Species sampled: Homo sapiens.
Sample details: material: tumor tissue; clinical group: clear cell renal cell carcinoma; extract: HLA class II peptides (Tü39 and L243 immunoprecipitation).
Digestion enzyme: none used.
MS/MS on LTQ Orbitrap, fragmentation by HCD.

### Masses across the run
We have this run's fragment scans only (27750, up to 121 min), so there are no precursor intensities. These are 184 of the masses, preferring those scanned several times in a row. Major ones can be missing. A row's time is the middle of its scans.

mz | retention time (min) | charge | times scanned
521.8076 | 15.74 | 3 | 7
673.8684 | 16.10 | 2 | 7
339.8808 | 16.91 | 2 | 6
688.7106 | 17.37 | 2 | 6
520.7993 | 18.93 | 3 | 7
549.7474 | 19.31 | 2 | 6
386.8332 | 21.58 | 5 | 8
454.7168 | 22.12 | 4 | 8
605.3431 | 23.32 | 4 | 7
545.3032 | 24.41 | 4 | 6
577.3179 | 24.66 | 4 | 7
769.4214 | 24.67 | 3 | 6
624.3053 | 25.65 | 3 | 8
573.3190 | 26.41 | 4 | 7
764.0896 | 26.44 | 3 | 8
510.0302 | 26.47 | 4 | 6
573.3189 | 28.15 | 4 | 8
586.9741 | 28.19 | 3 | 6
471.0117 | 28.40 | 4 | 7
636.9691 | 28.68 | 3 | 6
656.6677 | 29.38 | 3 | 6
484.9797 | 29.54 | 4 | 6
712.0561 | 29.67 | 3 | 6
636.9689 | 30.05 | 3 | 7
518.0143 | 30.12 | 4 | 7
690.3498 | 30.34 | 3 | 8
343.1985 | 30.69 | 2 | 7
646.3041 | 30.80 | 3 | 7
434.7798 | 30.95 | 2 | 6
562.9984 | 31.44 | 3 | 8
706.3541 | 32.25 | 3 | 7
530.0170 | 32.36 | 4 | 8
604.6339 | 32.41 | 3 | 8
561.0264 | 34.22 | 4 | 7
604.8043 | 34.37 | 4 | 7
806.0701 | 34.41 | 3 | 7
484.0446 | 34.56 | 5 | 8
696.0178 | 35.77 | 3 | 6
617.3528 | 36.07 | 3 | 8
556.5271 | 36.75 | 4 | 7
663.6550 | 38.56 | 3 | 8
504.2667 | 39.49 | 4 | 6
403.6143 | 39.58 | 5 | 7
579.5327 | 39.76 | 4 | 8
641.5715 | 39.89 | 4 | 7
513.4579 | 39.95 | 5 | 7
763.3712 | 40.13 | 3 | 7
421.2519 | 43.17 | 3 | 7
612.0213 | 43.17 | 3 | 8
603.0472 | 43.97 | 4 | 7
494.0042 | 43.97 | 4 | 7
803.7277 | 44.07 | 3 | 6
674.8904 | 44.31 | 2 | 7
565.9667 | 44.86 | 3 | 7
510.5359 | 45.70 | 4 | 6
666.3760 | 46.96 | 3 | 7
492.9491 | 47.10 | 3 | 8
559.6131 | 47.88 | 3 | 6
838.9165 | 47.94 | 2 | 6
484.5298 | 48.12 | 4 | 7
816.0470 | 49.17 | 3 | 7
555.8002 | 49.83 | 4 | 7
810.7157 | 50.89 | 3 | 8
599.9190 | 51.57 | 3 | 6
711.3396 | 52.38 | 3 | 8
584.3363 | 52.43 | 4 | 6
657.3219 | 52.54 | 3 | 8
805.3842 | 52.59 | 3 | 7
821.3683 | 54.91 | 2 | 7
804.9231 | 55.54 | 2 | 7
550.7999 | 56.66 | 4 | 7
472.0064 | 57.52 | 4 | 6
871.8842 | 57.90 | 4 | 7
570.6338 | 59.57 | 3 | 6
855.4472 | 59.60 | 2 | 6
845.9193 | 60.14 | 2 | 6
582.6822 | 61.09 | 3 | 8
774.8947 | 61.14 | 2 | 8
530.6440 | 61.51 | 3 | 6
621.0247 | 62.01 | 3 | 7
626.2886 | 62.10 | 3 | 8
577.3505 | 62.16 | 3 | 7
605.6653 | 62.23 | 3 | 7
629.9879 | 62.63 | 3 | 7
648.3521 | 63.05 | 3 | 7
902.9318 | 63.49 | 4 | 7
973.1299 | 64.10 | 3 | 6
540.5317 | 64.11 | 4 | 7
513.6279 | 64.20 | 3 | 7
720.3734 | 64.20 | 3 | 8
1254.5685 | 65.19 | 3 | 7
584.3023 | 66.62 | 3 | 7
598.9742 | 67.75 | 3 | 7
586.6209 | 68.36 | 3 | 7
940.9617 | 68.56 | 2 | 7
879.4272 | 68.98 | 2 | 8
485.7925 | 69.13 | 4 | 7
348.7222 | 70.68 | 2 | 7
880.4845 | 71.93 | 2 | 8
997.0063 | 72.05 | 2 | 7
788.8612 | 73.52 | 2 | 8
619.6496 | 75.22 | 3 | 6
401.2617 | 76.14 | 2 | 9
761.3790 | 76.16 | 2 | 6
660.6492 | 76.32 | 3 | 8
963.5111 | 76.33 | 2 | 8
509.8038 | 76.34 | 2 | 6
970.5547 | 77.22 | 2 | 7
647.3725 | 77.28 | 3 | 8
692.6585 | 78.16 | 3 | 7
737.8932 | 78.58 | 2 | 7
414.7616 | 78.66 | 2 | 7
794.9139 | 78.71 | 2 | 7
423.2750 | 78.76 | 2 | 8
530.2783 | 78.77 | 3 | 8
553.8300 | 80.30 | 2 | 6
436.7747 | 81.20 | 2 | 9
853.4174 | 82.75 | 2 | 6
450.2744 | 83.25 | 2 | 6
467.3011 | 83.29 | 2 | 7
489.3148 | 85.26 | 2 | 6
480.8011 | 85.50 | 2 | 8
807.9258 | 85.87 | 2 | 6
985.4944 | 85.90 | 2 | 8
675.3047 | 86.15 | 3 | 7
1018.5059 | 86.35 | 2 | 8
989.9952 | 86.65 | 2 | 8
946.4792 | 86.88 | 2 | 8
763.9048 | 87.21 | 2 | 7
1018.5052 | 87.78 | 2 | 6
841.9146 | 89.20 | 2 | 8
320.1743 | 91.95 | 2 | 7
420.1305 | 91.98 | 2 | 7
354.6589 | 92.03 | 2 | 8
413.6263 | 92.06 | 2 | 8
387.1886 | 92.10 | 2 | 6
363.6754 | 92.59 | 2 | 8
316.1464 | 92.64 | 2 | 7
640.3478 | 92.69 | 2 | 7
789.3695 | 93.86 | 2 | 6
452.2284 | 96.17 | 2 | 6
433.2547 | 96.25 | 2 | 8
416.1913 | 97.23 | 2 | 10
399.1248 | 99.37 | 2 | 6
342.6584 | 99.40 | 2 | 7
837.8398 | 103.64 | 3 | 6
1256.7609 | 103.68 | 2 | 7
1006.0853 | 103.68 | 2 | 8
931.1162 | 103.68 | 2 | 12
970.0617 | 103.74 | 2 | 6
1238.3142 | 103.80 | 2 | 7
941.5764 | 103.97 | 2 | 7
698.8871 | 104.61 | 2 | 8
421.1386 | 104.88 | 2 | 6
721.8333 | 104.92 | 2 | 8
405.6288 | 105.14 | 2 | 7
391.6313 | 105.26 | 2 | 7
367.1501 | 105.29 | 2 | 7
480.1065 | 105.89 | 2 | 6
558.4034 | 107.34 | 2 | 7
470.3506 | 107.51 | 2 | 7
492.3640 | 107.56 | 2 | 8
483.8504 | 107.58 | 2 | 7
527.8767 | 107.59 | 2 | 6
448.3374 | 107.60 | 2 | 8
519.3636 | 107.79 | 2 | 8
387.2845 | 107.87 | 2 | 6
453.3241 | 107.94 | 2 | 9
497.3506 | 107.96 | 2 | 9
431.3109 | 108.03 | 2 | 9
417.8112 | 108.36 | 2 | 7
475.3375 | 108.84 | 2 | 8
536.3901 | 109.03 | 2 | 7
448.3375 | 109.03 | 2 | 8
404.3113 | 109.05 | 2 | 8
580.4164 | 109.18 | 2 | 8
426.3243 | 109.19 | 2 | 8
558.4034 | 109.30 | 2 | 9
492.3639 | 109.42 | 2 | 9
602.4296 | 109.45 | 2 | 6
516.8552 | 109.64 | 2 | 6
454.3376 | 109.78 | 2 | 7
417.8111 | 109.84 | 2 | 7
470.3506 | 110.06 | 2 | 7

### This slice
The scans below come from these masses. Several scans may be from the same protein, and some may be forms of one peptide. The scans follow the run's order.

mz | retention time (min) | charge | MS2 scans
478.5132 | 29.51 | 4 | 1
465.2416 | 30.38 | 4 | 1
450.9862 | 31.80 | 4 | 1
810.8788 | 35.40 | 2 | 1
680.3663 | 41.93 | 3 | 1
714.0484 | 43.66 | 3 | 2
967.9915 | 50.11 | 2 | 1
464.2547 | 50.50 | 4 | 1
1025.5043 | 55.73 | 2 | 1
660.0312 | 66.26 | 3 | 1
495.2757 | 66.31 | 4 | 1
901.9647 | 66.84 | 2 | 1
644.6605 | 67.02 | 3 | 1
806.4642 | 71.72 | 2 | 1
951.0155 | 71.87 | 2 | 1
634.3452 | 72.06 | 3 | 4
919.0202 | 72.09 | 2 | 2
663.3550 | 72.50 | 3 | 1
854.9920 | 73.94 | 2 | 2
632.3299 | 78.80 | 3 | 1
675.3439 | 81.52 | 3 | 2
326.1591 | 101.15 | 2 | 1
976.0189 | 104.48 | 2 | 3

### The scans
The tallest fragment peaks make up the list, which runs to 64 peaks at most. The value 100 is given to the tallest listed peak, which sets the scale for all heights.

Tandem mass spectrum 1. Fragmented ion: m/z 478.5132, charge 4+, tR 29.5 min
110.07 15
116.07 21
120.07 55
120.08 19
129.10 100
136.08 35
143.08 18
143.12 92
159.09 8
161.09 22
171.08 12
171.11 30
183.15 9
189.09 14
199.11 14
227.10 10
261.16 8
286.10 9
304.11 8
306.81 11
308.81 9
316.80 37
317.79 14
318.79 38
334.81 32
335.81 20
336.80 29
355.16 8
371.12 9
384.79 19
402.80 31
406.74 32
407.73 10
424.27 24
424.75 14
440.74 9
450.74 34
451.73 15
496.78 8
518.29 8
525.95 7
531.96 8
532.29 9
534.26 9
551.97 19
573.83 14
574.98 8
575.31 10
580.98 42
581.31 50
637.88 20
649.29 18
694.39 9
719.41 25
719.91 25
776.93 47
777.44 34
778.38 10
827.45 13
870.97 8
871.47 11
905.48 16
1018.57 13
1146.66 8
Matches:
- AVSTDYKKLKKDRPDF (confidence 0.99)
Assigned peaks:
- immonium F, 120.08
- immonium Y, 136.08
- a2, 143.12
- b2, 171.11
- int(STD-H2O), 286.10
- int(STD), 304.11
- y12³⁺, 518.29
- y4, 534.26
- y13³⁺, 551.97
- y9²⁺, 573.83
- y14³⁺, 580.98
- y14³⁺ 13C, 581.31
- y10²⁺, 637.88
- y5, 649.29
- y11²⁺, 719.41
- y11²⁺ 13C, 719.91
- y12²⁺, 776.93
- y13²⁺, 827.45
- y14²⁺, 870.97
- y14²⁺ 13C, 871.47
- y7, 905.48
- y8, 1018.57
- y9, 1146.66

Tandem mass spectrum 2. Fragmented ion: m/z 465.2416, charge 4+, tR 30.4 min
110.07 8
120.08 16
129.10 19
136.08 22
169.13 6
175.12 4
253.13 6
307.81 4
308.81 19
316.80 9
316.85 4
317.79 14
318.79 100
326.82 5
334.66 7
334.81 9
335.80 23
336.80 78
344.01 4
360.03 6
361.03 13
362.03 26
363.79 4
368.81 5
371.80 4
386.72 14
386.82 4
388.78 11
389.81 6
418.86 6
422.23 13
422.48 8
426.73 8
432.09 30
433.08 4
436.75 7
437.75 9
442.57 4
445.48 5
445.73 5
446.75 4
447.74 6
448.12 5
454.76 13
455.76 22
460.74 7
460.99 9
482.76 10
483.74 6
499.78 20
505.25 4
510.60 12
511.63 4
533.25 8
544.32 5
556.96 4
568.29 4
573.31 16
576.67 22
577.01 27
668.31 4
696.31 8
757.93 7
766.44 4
Matches:
- GDRGFYFSRPASRVSR (confidence 0.90)
Assigned peaks:
- immonium F, 120.08
- immonium Y, 136.08
- y1, 175.12
- y7²⁺, 386.72
- y14⁴⁺, 422.23
- y14⁴⁺ 13C, 422.48
- y11³⁺, 442.57
- precursor-H2O⁴⁺, 460.74
- precursor-NH3⁴⁺, 460.99
- y9-NH3²⁺, 499.78
- a5, 505.25
- y13³⁺, 510.60
- b5, 533.25
- y10-NH3²⁺, 573.31
- a6, 668.31
- b6, 696.31

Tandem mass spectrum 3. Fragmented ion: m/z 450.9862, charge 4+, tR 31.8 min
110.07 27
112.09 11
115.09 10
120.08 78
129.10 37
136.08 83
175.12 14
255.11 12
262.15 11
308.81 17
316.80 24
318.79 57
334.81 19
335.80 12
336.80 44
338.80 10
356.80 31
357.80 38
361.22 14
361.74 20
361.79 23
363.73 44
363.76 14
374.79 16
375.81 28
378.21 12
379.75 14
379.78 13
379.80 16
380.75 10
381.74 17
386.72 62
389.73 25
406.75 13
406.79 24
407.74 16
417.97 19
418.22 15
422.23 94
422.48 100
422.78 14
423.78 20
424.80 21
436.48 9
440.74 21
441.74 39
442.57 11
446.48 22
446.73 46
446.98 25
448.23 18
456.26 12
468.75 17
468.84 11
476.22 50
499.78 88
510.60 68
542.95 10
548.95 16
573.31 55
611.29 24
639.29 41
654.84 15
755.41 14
Compared with scan 2, the neutral mass is about 57.02 Da lighter. Recurring here: that scan's y1, y7²⁺, y11³⁺, y13³⁺ and y14⁴⁺. Shifted by that mass: that scan's b5 to 476.22 (b4 here), b6 to 639.29 (b5 here).
Matches:
- DRGFYFSRPASRVSR (confidence 0.99)
Assigned peaks:
- immonium R-NH3, 112.09
- immonium F, 120.08
- immonium Y, 136.08
- y1, 175.12
- b2-NH3, 255.11
- y2, 262.15
- y3, 361.22
- y7-NH3²⁺, 378.21
- y7²⁺, 386.72
- y14⁴⁺, 422.23
- y14⁴⁺ 13C, 422.48
- y11³⁺, 442.57
- precursor-H2O⁴⁺, 446.48
- precursor-NH3⁴⁺, 446.73
- precursor-NH3⁴⁺ 13C, 446.98
- a4, 448.23
- y8-NH3²⁺, 456.26
- b4, 476.22
- y9-NH3²⁺, 499.78
- y13³⁺, 510.60
- y10-NH3²⁺, 573.31
- a5, 611.29
- b5, 639.29
- y11-NH3²⁺, 654.84
- y7-NH3, 755.41

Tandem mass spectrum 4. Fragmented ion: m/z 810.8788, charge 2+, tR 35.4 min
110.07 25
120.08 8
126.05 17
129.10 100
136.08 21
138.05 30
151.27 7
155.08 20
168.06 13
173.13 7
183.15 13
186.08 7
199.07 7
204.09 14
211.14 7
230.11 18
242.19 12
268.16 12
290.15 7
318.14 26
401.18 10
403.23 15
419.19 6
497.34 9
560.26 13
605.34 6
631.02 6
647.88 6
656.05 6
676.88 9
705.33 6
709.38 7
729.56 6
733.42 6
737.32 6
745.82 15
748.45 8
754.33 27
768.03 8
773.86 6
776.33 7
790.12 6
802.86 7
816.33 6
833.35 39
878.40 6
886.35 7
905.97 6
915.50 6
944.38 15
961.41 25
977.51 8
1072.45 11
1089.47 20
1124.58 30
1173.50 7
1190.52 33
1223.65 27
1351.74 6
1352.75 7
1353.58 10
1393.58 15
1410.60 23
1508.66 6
Matches:
- LPGYTQQGSECRAPN (confidence 0.99)
Assigned peaks:
- immonium Y, 136.08
- a2, 183.15
- b2, 211.14
- y2, 230.11
- b3, 268.16
- int(PGY), 318.14
- int(PGYT), 419.19
- y5, 560.26
- y14-NH3²⁺, 745.82
- y14²⁺, 754.33
- y7, 776.33
- y8-NH3, 816.33
- y8, 833.35
- y9-NH3, 944.38
- y9, 961.41
- y10-NH3, 1072.45
- y10, 1089.47
- y11-NH3, 1173.50
- y11, 1190.52
- y12, 1353.58
- y13-NH3, 1393.58
- y13, 1410.60
Likely also present: GVIKVFNDMKVRKS (2+, m/z 810.97): b5 497.34, y6 748.45, y8 977.51, y9 1124.58, y10 1223.65, y11 1351.74

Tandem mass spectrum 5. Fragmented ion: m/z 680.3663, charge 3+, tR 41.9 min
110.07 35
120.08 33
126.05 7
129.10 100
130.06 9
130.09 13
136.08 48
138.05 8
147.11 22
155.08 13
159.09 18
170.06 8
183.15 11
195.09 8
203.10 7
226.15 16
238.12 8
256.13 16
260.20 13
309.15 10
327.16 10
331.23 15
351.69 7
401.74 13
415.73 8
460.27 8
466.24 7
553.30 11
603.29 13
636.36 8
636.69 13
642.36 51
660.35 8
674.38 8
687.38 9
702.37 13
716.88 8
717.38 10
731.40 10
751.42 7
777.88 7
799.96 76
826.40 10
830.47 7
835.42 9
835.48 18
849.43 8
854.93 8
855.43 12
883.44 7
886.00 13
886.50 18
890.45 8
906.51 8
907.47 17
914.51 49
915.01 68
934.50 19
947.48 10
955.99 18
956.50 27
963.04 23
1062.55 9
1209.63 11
Matches:
- KPPRDHVFQVNNFEALK (confidence 0.99)
Assigned peaks:
- immonium H, 110.07
- immonium F, 120.08
- y1-H2O, 129.10
- y1-NH3, 130.09
- y1, 147.11
- b2, 226.15
- y2, 260.20
- y3, 331.23
- b7²⁺, 415.73
- y4, 460.27
- int(PPRD), 466.24
- b9²⁺, 553.30
- int(PPRDH), 603.29
- int(PPRDHV), 702.37
- b12²⁺, 716.88
- b12²⁺ 13C, 717.38
- b6, 731.40
- b7, 830.47
- b14²⁺, 854.93
- b14²⁺ 13C, 855.43
- b15²⁺, 890.45
- y15²⁺, 907.47
- y8, 934.50
- y16-NH3²⁺, 947.48
- y16²⁺, 955.99
- y16²⁺ 13C, 956.50
- y9, 1062.55
- y10, 1209.63

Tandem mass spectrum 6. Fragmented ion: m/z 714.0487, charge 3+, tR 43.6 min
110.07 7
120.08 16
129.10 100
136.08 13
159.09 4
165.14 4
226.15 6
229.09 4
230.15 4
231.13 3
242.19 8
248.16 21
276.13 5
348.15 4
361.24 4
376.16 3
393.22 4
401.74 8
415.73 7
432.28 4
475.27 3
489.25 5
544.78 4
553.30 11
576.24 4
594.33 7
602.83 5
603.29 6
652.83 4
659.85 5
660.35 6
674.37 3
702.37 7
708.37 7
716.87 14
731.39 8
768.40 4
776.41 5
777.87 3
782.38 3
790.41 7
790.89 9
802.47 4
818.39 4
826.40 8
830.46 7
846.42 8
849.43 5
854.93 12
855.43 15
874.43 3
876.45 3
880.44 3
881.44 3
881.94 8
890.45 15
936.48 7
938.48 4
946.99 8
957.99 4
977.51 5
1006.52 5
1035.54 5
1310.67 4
Compared with scan 5, the neutral mass is about 101.05 Da heavier. The peaks in common include that scan's b2, b6, b7, b7²⁺, b9²⁺, b12²⁺, b14²⁺ and b15²⁺. Moved by the same mass: that scan's y1 to 248.16 (y2 here), y2 to 361.24 (y3 here), y3 to 432.28 (y4 here), y8 to 1035.54 (y9 here), y10 to 1310.67 (y11 here).
Matches:
- KPPRDHVFQVNNFEALKT (confidence 0.99)
Assigned peaks:
- immonium H, 110.07
- immonium F, 120.08
- b2, 226.15
- int(NN), 229.09
- y2-H2O, 230.15
- y2-NH3, 231.13
- int(LK), 242.19
- y2, 248.16
- int(FQ), 276.13
- int(FEA), 348.15
- y3, 361.24
- int(NNF), 376.16
- b7²⁺, 415.73
- y4, 432.28
- b9-NH3²⁺, 544.78
- b9²⁺, 553.30
- b5, 594.33
- b10²⁺, 602.83
- b11²⁺, 659.85
- b11²⁺ 13C, 660.35
- int(PPRDHV), 702.37
- precursor-NH3³⁺, 708.37
- b12²⁺, 716.87
- b6, 731.39
- b13²⁺, 790.41
- a7, 802.47
- b7, 830.46
- b14-NH3²⁺, 846.42
- b14²⁺, 854.93
- b14²⁺ 13C, 855.43
- b15-H2O²⁺, 881.44
- b15-NH3²⁺, 881.94
- b15²⁺, 890.45
- y8, 936.48
- b16-NH3²⁺, 938.48
- b16²⁺, 946.99
- y16²⁺, 957.99
- y17²⁺, 1006.52
- y9, 1035.54
- y11, 1310.67

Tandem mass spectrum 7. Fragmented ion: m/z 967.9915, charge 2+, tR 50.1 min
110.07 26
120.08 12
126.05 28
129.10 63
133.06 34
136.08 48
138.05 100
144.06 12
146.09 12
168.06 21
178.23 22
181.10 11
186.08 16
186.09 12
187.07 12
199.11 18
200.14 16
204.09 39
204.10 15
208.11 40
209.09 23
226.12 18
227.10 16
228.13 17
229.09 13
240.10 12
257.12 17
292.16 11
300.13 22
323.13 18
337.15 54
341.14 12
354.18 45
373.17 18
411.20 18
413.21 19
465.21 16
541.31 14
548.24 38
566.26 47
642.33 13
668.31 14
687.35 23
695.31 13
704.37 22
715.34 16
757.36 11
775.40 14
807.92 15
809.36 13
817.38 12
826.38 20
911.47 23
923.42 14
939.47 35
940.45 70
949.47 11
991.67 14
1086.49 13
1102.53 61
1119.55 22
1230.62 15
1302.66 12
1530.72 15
Matches:
- QPQQTFNIYKANNIAAN (confidence 0.90)
Assigned peaks:
- immonium F, 120.08
- y1, 133.06
- immonium Y, 136.08
- y2-H2O, 186.09
- y2-NH3, 187.07
- int(KA), 200.14
- y2, 204.10
- b2-H2O, 208.11
- b2-NH3, 209.09
- b2, 226.12
- int(NI), 228.13
- int(NN), 229.09
- y3-H2O, 257.12
- int(YK), 292.16
- int(ANN), 300.13
- b3-NH3, 337.15
- b3, 354.18
- int(ANNI), 413.21
- b4-NH3, 465.21
- b5-NH3, 566.26
- y7, 687.35
- b7-H2O, 826.38
- b8-H2O, 939.47
- b8-NH3, 940.45
- b9-H2O, 1102.53
- b10-H2O, 1230.62
- b13-NH3, 1530.72

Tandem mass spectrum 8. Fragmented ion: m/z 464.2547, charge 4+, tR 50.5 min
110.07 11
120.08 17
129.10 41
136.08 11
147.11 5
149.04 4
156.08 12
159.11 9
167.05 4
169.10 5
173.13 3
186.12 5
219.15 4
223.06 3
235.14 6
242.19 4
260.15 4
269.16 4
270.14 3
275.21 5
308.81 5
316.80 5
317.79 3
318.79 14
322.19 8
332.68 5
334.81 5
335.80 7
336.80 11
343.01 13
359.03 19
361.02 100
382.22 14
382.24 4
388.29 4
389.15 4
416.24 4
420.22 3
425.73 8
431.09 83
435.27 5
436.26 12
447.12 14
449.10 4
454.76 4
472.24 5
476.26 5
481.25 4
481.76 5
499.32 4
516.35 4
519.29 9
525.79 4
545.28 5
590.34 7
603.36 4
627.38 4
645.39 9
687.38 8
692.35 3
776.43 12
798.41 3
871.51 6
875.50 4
Matches:
- RMKEFVSTVMEQLKK (confidence 0.90)
Assigned peaks:
- immonium F, 120.08
- y1-H2O, 129.10
- y1, 147.11
- a2, 260.15
- y2, 275.21
- y3, 388.29
- b3, 416.24
- b8-H2O²⁺, 481.25
- y4-NH3, 499.32
- y4, 516.35
- b4, 545.28
- y5-H2O, 627.38
- y5, 645.39
- b5, 692.35
- y6, 776.43
- y7, 875.50

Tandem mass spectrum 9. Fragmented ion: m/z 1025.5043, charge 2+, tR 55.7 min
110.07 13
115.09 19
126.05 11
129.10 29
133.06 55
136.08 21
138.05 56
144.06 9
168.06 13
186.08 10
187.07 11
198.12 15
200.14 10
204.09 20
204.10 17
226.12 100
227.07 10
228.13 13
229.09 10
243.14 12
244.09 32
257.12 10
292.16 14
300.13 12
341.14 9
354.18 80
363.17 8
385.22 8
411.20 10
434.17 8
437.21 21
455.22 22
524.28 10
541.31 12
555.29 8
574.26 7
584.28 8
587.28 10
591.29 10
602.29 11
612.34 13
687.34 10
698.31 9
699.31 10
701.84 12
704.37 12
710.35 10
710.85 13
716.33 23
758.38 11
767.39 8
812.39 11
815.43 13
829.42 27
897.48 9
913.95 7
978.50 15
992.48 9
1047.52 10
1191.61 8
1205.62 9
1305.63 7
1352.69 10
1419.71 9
Relative to scan 7, the neutral mass is about 115.03 Da heavier. The peaks in common include that scan's y1, y2 and y7. Shifted by that mass: that scan's b2 to 341.14 (b3 here).
Matches:
- DQPQQTFNIYKANNIAAN (confidence 0.99)
Assigned peaks:
- y1, 133.06
- immonium Y, 136.08
- y2-NH3, 187.07
- y2, 204.10
- b2-NH3, 227.07
- b2, 244.09
- y3-H2O, 257.12
- int(ANN), 300.13
- b3, 341.14
- int(QPQ), 354.18
- int(TFN), 363.17
- int(PQQT), 455.22
- int(PQQTF), 602.29
- y7, 687.34
- b6, 698.31
- int(PQQTFN), 716.33
- y8, 815.43
- y9, 978.50
- y11, 1205.62
- y12, 1352.69

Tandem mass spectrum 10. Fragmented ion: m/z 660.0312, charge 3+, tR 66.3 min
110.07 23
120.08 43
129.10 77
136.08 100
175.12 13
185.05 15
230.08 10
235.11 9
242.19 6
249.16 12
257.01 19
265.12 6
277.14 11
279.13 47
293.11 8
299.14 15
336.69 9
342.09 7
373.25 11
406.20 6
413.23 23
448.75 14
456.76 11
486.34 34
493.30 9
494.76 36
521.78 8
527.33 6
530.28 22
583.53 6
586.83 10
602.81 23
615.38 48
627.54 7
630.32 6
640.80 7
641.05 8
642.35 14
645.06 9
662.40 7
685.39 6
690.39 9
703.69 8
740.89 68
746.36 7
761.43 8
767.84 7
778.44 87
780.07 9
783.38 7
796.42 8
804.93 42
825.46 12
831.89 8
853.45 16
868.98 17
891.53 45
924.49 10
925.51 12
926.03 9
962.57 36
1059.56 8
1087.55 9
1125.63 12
Matches:
- IREKYYYALYELVVR (confidence 0.99)
Assigned peaks:
- immonium Y, 136.08
- y1, 175.12
- b5-H2O²⁺, 336.69
- y3, 373.25
- int(LYE), 406.20
- y4, 486.34
- b4, 527.33
- y5, 615.38
- a5, 662.40
- b5, 690.39
- y6, 778.44
- a6, 825.46
- b6, 853.45
- y7, 891.53
- y14-NH3²⁺, 924.49
- y8, 962.57
- a8, 1059.56
- b8, 1087.55
- y9, 1125.63

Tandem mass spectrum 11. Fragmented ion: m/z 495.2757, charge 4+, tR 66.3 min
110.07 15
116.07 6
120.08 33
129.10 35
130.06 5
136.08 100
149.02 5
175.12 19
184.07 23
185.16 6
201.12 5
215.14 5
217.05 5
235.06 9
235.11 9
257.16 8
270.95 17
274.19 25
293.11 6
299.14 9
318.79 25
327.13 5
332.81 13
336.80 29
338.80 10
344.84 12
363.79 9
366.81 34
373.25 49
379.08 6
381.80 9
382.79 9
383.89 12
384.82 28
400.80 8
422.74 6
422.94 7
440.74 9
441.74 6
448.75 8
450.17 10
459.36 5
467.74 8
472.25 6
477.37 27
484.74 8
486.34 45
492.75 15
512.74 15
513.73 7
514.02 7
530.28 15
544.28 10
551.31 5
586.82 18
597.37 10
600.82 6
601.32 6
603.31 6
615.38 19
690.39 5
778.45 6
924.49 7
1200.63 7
Same neutral mass as scan 10, at another charge and at about the same time. Shared peaks include scan 10's b5, y1, y3, y4, y5 and y6.
Matches:
- IREKYYYALYELVVR (confidence 0.99)
Assigned peaks:
- immonium Y, 136.08
- y1, 175.12
- y2-NH3, 257.16
- y2, 274.19
- y3, 373.25
- y4, 486.34
- b8²⁺, 544.28
- y5-H2O, 597.37
- b9²⁺, 600.82
- b9²⁺ 13C, 601.32
- y5, 615.38
- b5, 690.39
- y6, 778.45
- y14-NH3²⁺, 924.49
- b9, 1200.63

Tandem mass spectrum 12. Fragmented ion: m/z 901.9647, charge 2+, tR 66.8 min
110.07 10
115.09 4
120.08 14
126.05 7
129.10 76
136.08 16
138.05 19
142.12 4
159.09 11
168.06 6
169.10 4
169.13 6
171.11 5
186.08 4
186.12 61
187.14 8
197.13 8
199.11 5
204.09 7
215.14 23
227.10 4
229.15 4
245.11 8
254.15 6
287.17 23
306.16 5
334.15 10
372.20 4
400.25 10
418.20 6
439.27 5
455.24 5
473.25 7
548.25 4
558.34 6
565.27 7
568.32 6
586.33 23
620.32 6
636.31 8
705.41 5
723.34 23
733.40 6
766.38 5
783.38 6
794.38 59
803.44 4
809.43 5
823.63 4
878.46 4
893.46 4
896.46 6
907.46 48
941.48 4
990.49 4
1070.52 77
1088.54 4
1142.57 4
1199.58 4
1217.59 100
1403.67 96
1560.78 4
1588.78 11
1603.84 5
Matches:
- ITGKWFYIASAFRNE (confidence 0.99)
Assigned peaks:
- immonium F, 120.08
- immonium Y, 136.08
- immonium W, 159.09
- int(GK), 186.12
- a2, 187.14
- b2-H2O, 197.13
- b2, 215.14
- b3-H2O, 254.15
- int(TGK), 287.17
- int(WF-CO), 306.16
- int(WF), 334.15
- int(GKW), 372.20
- b4, 400.25
- y3, 418.20
- int(TGKW), 473.25
- y4-NH3, 548.25
- a5, 558.34
- y4, 565.27
- b5-H2O, 568.32
- b5, 586.33
- y5, 636.31
- a6, 705.41
- y6, 723.34
- b6, 733.40
- y12²⁺, 766.38
- y7, 794.38
- b7-H2O, 878.46
- b7, 896.46
- y8, 907.46
- y9, 1070.52
- y10-H2O, 1199.58
- y10, 1217.59
- y11, 1403.67
- y13, 1588.78

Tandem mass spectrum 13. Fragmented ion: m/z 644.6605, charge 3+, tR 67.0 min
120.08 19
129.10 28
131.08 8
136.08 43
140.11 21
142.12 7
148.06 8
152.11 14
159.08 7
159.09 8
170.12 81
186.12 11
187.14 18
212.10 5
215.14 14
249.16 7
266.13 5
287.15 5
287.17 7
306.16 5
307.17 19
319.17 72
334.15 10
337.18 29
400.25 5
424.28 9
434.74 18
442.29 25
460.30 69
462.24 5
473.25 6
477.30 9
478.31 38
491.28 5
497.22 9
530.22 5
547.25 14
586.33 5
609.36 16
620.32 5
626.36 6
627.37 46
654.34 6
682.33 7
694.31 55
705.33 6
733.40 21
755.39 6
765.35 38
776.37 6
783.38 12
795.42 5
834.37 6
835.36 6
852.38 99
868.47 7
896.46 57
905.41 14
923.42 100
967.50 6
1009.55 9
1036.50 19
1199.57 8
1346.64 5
Compared with scan 12, this peptide measures about 129.04 Da heavier. Recurring here: scan 12's b2, b4, b5, b6 and b7. Shifted by that mass: that scan's y3 to 547.25 (y4 here), y4 to 694.31 (y5 here), y5 to 765.35 (y6 here), y6 to 852.38 (y7 here), y7 to 923.42 (y8 here).
Matches:
- ITGKWFYIASAFRNEE (confidence 0.99)
Assigned peaks:
- immonium F, 120.08
- int(TG-CO), 131.08
- immonium Y, 136.08
- y1, 148.06
- int(TG), 159.08
- immonium W, 159.09
- int(GK), 186.12
- a2, 187.14
- b2, 215.14
- int(TGK), 287.17
- int(WF-CO), 306.16
- int(WF), 334.15
- b4, 400.25
- int(SAFR), 462.24
- int(TGKW), 473.25
- int(WFY), 497.22
- y4-NH3, 530.22
- y4, 547.25
- b5, 586.33
- y5, 694.31
- b6, 733.40
- y6, 765.35
- y7-H2O, 834.37
- y7-NH3, 835.36
- y7, 852.38
- a7, 868.47
- b7, 896.46
- y8-H2O, 905.41
- y8, 923.42
- b8, 1009.55
- y9, 1036.50
- y10, 1199.57
- y11, 1346.64

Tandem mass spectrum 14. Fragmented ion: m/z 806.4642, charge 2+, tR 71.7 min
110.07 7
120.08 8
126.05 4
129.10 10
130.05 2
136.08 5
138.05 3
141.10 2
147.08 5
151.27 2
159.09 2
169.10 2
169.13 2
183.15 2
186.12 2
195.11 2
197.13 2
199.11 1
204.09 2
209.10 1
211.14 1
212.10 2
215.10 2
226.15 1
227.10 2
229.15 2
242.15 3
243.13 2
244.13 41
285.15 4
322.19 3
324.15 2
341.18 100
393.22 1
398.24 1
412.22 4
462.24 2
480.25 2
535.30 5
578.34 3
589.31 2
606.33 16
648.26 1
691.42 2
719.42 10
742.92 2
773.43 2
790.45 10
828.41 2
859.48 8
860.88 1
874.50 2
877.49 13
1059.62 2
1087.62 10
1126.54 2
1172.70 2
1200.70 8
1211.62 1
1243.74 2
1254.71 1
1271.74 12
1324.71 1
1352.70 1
Matches:
- NGIIHALASPLLAPPQ (confidence 0.99)
Assigned peaks:
- immonium H, 110.07
- y1-NH3, 130.05
- int(AP-CO), 141.10
- y1, 147.08
- int(AP), 169.10
- int(PL-CO), 183.15
- int(PP), 195.11
- int(HA), 209.10
- int(PL), 211.14
- y2-NH3, 227.10
- y2, 244.13
- b3, 285.15
- int(IHA), 322.19
- y3-NH3, 324.15
- y3, 341.18
- int(HALA), 393.22
- b4, 398.24
- y4, 412.22
- b5, 535.30
- a6, 578.34
- b6-NH3, 589.31
- b6, 606.33
- a7, 691.42
- b7, 719.42
- b8-NH3, 773.43
- b8, 790.45
- b9-H2O, 859.48
- b9, 877.49
- y11-H2O, 1059.62
- b11, 1087.62
- a12, 1172.70
- b12, 1200.70
- a13, 1243.74
- b13-NH3, 1254.71
- b13, 1271.74

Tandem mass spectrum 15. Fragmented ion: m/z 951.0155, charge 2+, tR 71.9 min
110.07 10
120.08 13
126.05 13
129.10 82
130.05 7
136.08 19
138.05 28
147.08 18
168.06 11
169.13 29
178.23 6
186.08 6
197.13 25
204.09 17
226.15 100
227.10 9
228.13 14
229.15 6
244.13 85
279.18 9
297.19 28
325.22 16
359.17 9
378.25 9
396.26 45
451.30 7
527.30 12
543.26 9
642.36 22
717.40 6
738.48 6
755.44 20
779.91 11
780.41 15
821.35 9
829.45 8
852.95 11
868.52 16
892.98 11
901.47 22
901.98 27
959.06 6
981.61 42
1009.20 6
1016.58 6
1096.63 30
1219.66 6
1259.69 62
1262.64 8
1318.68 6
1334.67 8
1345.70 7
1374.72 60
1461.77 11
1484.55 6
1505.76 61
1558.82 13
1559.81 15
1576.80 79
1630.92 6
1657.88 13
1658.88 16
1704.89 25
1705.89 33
Matches:
- VPKAMDYDLLLRLEPQ (confidence 0.99)
Assigned peaks:
- y1-NH3, 130.05
- immonium Y, 136.08
- y1, 147.08
- a2, 169.13
- b2, 197.13
- int(PK), 226.15
- y2-NH3, 227.10
- y2, 244.13
- int(PKA), 297.19
- b3, 325.22
- b4-H2O, 378.25
- b4, 396.26
- b5, 527.30
- int(PKAMD), 543.26
- y5, 642.36
- y6, 755.44
- b14²⁺, 829.45
- y14²⁺, 852.95
- y7, 868.52
- y15²⁺, 901.47
- y15²⁺ 13C, 901.98
- y8, 981.61
- y9, 1096.63
- y11, 1374.72
- y12, 1505.76
- y13, 1576.80
- b14, 1657.88
- b14 13C, 1658.88
- y14, 1704.89
- y14 13C, 1705.89

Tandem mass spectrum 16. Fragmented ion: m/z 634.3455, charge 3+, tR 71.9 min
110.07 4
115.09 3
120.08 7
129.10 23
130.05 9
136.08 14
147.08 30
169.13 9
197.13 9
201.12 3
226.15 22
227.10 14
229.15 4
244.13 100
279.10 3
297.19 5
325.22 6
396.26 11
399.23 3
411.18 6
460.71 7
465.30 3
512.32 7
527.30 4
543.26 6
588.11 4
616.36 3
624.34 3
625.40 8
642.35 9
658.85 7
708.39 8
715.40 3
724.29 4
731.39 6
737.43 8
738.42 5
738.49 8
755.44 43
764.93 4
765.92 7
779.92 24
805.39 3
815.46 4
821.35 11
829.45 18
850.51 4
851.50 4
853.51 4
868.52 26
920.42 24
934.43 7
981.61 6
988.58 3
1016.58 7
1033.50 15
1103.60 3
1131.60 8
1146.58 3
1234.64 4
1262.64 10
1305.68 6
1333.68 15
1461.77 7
Same neutral mass as scan 15, in a different charge state and at about the same time. Shared peaks include scan 15's b5, b14²⁺, y1, y2, y5, y6, y7 and y8.
Matches:
- VPKAMDYDLLLRLEPQ (confidence 0.99)
Assigned peaks:
- y1-NH3, 130.05
- immonium Y, 136.08
- y1, 147.08
- a2, 169.13
- b2, 197.13
- int(PK), 226.15
- y2-NH3, 227.10
- y2, 244.13
- int(DY), 279.10
- int(PKA), 297.19
- b3, 325.22
- b4, 396.26
- int(RLE), 399.23
- b8²⁺, 460.71
- int(LRLE), 512.32
- b5, 527.30
- int(PKAMD), 543.26
- y5-H2O, 624.34
- y5, 642.35
- b12²⁺, 708.39
- y6-H2O, 737.43
- y6-NH3, 738.42
- y6, 755.44
- b13²⁺, 764.93
- b7, 805.39
- b14²⁺, 829.45
- y7-H2O, 850.51
- y7-NH3, 851.50
- y7, 868.52
- b8, 920.42
- y8, 981.61
- b9, 1033.50
- b10, 1146.58

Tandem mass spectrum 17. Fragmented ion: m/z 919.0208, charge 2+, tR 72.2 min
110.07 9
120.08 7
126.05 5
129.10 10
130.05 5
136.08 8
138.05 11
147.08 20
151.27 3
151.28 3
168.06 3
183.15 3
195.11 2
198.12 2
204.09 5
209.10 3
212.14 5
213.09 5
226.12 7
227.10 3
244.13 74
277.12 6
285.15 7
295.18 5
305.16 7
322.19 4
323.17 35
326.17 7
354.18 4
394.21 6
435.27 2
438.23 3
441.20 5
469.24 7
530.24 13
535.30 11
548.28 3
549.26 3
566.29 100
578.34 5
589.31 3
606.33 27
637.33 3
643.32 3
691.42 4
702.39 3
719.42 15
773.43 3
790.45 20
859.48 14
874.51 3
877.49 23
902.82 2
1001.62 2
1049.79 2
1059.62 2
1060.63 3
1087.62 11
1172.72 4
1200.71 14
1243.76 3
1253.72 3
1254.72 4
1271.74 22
Compared with scan 14, the neutral mass is about 225.11 Da heavier. Recurring here: scan 14's b7, b8, b9, b11, b12, b13, y1 and y2. Shifted by that mass: that scan's y3 to 566.29 (y5 here), y4 to 637.33 (y6 here).
Matches:
- NGIIHALASPLLAPPQPQ (confidence 0.99)
Assigned peaks:
- immonium H, 110.07
- y1-NH3, 130.05
- y1, 147.08
- int(PP), 195.11
- int(HA), 209.10
- y2-H2O, 226.12
- y2-NH3, 227.10
- y2, 244.13
- b3, 285.15
- int(IHA), 322.19
- int(PPQ), 323.17
- y3-H2O, 354.18
- int(APPQ), 394.21
- int(IIHA), 435.27
- y4, 469.24
- b5, 535.30
- y5-NH3, 549.26
- y5, 566.29
- a6, 578.34
- b6-NH3, 589.31
- b6, 606.33
- y6, 637.33
- a7, 691.42
- b7-NH3, 702.39
- b7, 719.42
- b8-NH3, 773.43
- b8, 790.45
- b9-H2O, 859.48
- b9, 877.49
- a11, 1059.62
- a11 13C, 1060.63
- b11, 1087.62
- a12, 1172.72
- b12, 1200.71
- b13-H2O, 1253.72
- b13-NH3, 1254.72
- b13, 1271.74

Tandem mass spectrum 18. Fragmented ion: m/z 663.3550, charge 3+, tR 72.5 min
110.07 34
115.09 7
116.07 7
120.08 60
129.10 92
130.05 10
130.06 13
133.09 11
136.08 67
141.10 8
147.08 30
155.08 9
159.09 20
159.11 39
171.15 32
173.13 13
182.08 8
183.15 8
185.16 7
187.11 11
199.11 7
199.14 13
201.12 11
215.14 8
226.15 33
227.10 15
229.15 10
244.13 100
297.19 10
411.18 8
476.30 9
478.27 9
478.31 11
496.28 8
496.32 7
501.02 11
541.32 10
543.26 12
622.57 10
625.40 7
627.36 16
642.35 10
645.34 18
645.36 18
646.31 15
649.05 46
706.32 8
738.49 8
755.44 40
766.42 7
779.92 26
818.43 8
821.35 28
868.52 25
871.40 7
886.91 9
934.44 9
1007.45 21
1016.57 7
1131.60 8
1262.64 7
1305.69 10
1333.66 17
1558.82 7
Against scan 15, this peptide measures about 87.03 Da heavier. Shared peaks include that scan's y1, y2, y5, y6 and y7.
Matches:
- SVPKAMDYDLLLRLEPQ (confidence 0.90)
Assigned peaks:
- y1-NH3, 130.05
- immonium Y, 136.08
- y1, 147.08
- a2, 159.11
- b2, 187.11
- y2-NH3, 227.10
- y2, 244.13
- int(PKA), 297.19
- int(PKAMD), 543.26
- y5, 642.35
- int(PKAMDY), 706.32
- y6, 755.44
- y7, 868.52
- b9, 1007.45

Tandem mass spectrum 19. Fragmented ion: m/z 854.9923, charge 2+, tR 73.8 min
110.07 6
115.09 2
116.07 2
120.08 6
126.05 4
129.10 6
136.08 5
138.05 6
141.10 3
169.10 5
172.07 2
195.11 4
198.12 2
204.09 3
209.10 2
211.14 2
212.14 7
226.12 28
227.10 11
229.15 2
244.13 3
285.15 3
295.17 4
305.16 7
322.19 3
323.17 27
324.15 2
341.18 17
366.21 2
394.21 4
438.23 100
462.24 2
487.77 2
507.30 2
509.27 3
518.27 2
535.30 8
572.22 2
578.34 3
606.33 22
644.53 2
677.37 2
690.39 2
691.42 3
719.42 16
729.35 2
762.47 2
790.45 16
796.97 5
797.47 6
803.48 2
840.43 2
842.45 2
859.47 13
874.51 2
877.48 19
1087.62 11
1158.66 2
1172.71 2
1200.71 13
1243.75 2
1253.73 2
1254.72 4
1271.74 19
Compared with scan 14, this peptide measures about 97.06 Da heavier. The peaks in common include that scan's b5, b6, b7, b8, b9, b11, b12 and b13. Shifted by that mass: scan 14's y1 to 244.13 (y2 here), y2 to 341.18 (y3 here), y3 to 438.23 (y4 here), y4 to 509.27 (y5 here).
Matches:
- NGIIHALASPLLAPPQP (confidence 0.99)
Assigned peaks:
- immonium H, 110.07
- y1, 116.07
- int(AP-CO), 141.10
- int(AP), 169.10
- b2, 172.07
- int(PP), 195.11
- int(HA), 209.10
- int(PL), 211.14
- y2-H2O, 226.12
- y2-NH3, 227.10
- y2, 244.13
- b3, 285.15
- int(IHA), 322.19
- y3-H2O, 323.17
- y3-NH3, 324.15
- y3, 341.18
- int(APPQ), 394.21
- y4, 438.23
- b10²⁺, 487.77
- a5, 507.30
- y5, 509.27
- b5-NH3, 518.27
- b5, 535.30
- a6, 578.34
- b6, 606.33
- a7, 691.42
- b7, 719.42
- b8, 790.45
- b9-H2O, 859.47
- b9, 877.48
- b11, 1087.62
- a12, 1172.71
- b12, 1200.71
- a13, 1243.75
- b13-H2O, 1253.73
- b13-NH3, 1254.72
- b13, 1271.74

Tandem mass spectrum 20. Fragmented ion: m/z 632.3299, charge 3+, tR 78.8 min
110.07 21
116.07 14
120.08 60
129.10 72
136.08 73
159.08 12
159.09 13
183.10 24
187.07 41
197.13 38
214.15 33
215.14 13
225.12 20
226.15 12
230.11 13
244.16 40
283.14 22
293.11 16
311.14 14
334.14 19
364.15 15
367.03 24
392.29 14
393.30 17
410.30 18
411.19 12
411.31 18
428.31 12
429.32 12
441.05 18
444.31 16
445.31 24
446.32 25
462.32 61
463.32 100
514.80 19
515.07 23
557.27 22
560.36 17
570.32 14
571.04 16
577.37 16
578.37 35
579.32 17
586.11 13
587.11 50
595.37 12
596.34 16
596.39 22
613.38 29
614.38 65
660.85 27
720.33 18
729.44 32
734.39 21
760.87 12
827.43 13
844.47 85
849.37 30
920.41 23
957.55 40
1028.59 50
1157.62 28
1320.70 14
Matches:
- QLGEFYEALDCLRIPK (confidence 0.99)
Assigned peaks:
- immonium F, 120.08
- y1-H2O, 129.10
- immonium Y, 136.08
- int(GE-CO), 159.08
- int(GE), 187.07
- a2, 214.15
- b2-NH3, 225.12
- y2-H2O, 226.15
- y2, 244.16
- int(FY-CO), 283.14
- int(YE), 293.11
- int(FY), 311.14
- int(GEF), 334.14
- int(YEA), 364.15
- b4-NH3, 411.19
- y9²⁺, 514.80
- b5-H2O, 557.27
- y10-H2O²⁺, 570.32
- y10²⁺, 579.32
- y11²⁺, 660.85
- b6-H2O, 720.33
- y6, 729.44
- y12²⁺, 734.39
- b13-H2O²⁺, 760.87
- y14²⁺, 827.43
- y7, 844.47
- b7-H2O, 849.37
- b8-H2O, 920.41
- y8, 957.55
- y9, 1028.59
- y10, 1157.62
- y11, 1320.70

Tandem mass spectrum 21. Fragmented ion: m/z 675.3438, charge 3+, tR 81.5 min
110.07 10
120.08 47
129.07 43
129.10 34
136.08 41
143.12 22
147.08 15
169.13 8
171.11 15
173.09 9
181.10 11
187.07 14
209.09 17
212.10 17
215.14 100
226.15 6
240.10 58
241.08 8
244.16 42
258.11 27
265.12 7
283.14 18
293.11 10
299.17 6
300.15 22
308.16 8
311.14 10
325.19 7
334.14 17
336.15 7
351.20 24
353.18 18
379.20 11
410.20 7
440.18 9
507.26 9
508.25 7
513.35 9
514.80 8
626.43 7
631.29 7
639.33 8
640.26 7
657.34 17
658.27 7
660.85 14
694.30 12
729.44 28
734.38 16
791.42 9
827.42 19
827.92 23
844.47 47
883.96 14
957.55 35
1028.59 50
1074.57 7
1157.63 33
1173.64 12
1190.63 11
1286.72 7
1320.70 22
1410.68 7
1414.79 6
Relative to scan 20, this peptide measures about 129.04 Da heavier. Recurring here: that scan's y8, y9, y9²⁺, y10, y11, y11²⁺, y12²⁺ and y14²⁺.
Matches:
- EQLGEFYEALDCLRIPK (confidence 0.99)
Assigned peaks:
- immonium F, 120.08
- y1-H2O, 129.10
- immonium Y, 136.08
- int(LG-CO), 143.12
- int(LG), 171.11
- int(GE), 187.07
- y2-H2O, 226.15
- b2-H2O, 240.10
- b2-NH3, 241.08
- y2, 244.16
- b2, 258.11
- int(YE-CO), 265.12
- int(FY-CO), 283.14
- int(YE), 293.11
- int(QLG), 299.17
- int(LGE), 300.15
- int(FY), 311.14
- int(GEF), 334.14
- b3-H2O, 353.18
- b4-H2O, 410.20
- int(EFY), 440.18
- y4, 513.35
- y9²⁺, 514.80
- y5, 626.43
- y11²⁺, 660.85
- y6, 729.44
- y12²⁺, 734.38
- y14²⁺, 827.42
- y14²⁺ 13C, 827.92
- y7, 844.47
- y15²⁺, 883.96
- y8, 957.55
- y9, 1028.59
- y10, 1157.63
- y11, 1320.70

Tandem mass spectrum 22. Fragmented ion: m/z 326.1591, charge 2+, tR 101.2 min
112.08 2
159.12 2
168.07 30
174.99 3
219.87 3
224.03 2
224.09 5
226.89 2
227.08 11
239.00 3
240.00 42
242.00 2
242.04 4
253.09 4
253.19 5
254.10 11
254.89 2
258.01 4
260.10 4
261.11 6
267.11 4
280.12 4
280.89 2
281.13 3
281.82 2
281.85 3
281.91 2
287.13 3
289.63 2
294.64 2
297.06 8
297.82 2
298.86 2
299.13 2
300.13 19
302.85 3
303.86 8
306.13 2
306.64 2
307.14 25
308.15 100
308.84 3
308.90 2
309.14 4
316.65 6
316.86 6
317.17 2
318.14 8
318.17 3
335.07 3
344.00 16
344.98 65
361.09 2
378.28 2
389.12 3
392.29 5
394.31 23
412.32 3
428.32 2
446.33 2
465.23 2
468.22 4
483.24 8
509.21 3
Matches: not identified

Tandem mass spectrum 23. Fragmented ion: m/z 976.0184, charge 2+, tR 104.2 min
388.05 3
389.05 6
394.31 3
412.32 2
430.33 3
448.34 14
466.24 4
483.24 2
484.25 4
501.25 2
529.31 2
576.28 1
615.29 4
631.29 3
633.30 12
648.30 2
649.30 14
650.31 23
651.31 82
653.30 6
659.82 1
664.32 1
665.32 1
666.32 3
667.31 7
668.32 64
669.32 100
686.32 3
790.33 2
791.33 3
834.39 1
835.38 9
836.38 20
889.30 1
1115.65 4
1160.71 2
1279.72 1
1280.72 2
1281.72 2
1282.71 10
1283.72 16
Matches: no peptide assigned

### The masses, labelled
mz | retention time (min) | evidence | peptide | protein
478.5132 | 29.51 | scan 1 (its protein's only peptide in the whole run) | AVSTDYKKLKKDRPDF | NDUFA4L2 (rests on one peptide)
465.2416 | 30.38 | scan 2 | GDRGFYFSRPASRVSR | IGF2
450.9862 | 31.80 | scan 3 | DRGFYFSRPASRVSR | IGF2
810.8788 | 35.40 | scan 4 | LPGYTQQGSECRAPN | STAB1
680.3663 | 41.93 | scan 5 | KPPRDHVFQVNNFEALK | ITGAM
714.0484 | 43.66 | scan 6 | KPPRDHVFQVNNFEALKT | ITGAM
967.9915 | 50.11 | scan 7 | QPQQTFNIYKANNIAAN | STAB1
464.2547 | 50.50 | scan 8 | RMKEFVSTVMEQLKK | ITGAM
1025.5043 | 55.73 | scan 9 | DQPQQTFNIYKANNIAAN | STAB1
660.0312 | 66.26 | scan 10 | IREKYYYALYELVVR | LAMB2
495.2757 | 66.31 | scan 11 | IREKYYYALYELVVR | LAMB2
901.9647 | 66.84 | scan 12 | ITGKWFYIASAFRNE | ORM1 (or a close relative)
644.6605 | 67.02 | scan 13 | ITGKWFYIASAFRNEE | ORM1 (or a close relative)
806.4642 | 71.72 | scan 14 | NGIIHALASPLLAPPQ | STAB1
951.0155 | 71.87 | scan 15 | VPKAMDYDLLLRLEPQ | LAMB2
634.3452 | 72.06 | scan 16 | VPKAMDYDLLLRLEPQ | LAMB2
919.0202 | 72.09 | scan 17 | NGIIHALASPLLAPPQPQ | STAB1
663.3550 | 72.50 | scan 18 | SVPKAMDYDLLLRLEPQ | LAMB2
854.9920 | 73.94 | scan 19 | NGIIHALASPLLAPPQP | STAB1
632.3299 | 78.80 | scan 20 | QLGEFYEALDCLRIPK | ORM1
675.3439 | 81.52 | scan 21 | EQLGEFYEALDCLRIPK | ORM1
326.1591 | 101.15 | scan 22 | not assigned | -
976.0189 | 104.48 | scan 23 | not assigned | -

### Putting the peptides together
- Scans 2 and 3: 2 peptides of Insulin-like growth factor 2 (IGF2, P01344). These scans cover residues 46-61 of its 180 residues.
- Scans 4, 7, 9, 14, 17 and 19: 6 peptides of Stabilin-1 (STAB1, Q9NY15). These scans cover residues 220-234, 467-484 and 2449-2466 of its 2570 residues.
- Scans 5, 6 and 8: 3 peptides of Integrin alpha-M (ITGAM, P11215). These scans cover residues 168-182 and 306-323 of its 1152 residues.
- Scans 10, 11, 15, 16 and 18: 3 peptides of Laminin subunit beta-2 (LAMB2, P55268). These scans cover residues 266-280 and 614-630 of its 1798 residues.
- Scans 12, 13, 20 and 21: 4 peptides of Alpha-1-acid glycoprotein 1 (ORM1, P02763). These scans cover residues 39-54 and 154-170 of its 201 residues. 2 of the peptides could also come from a close relative.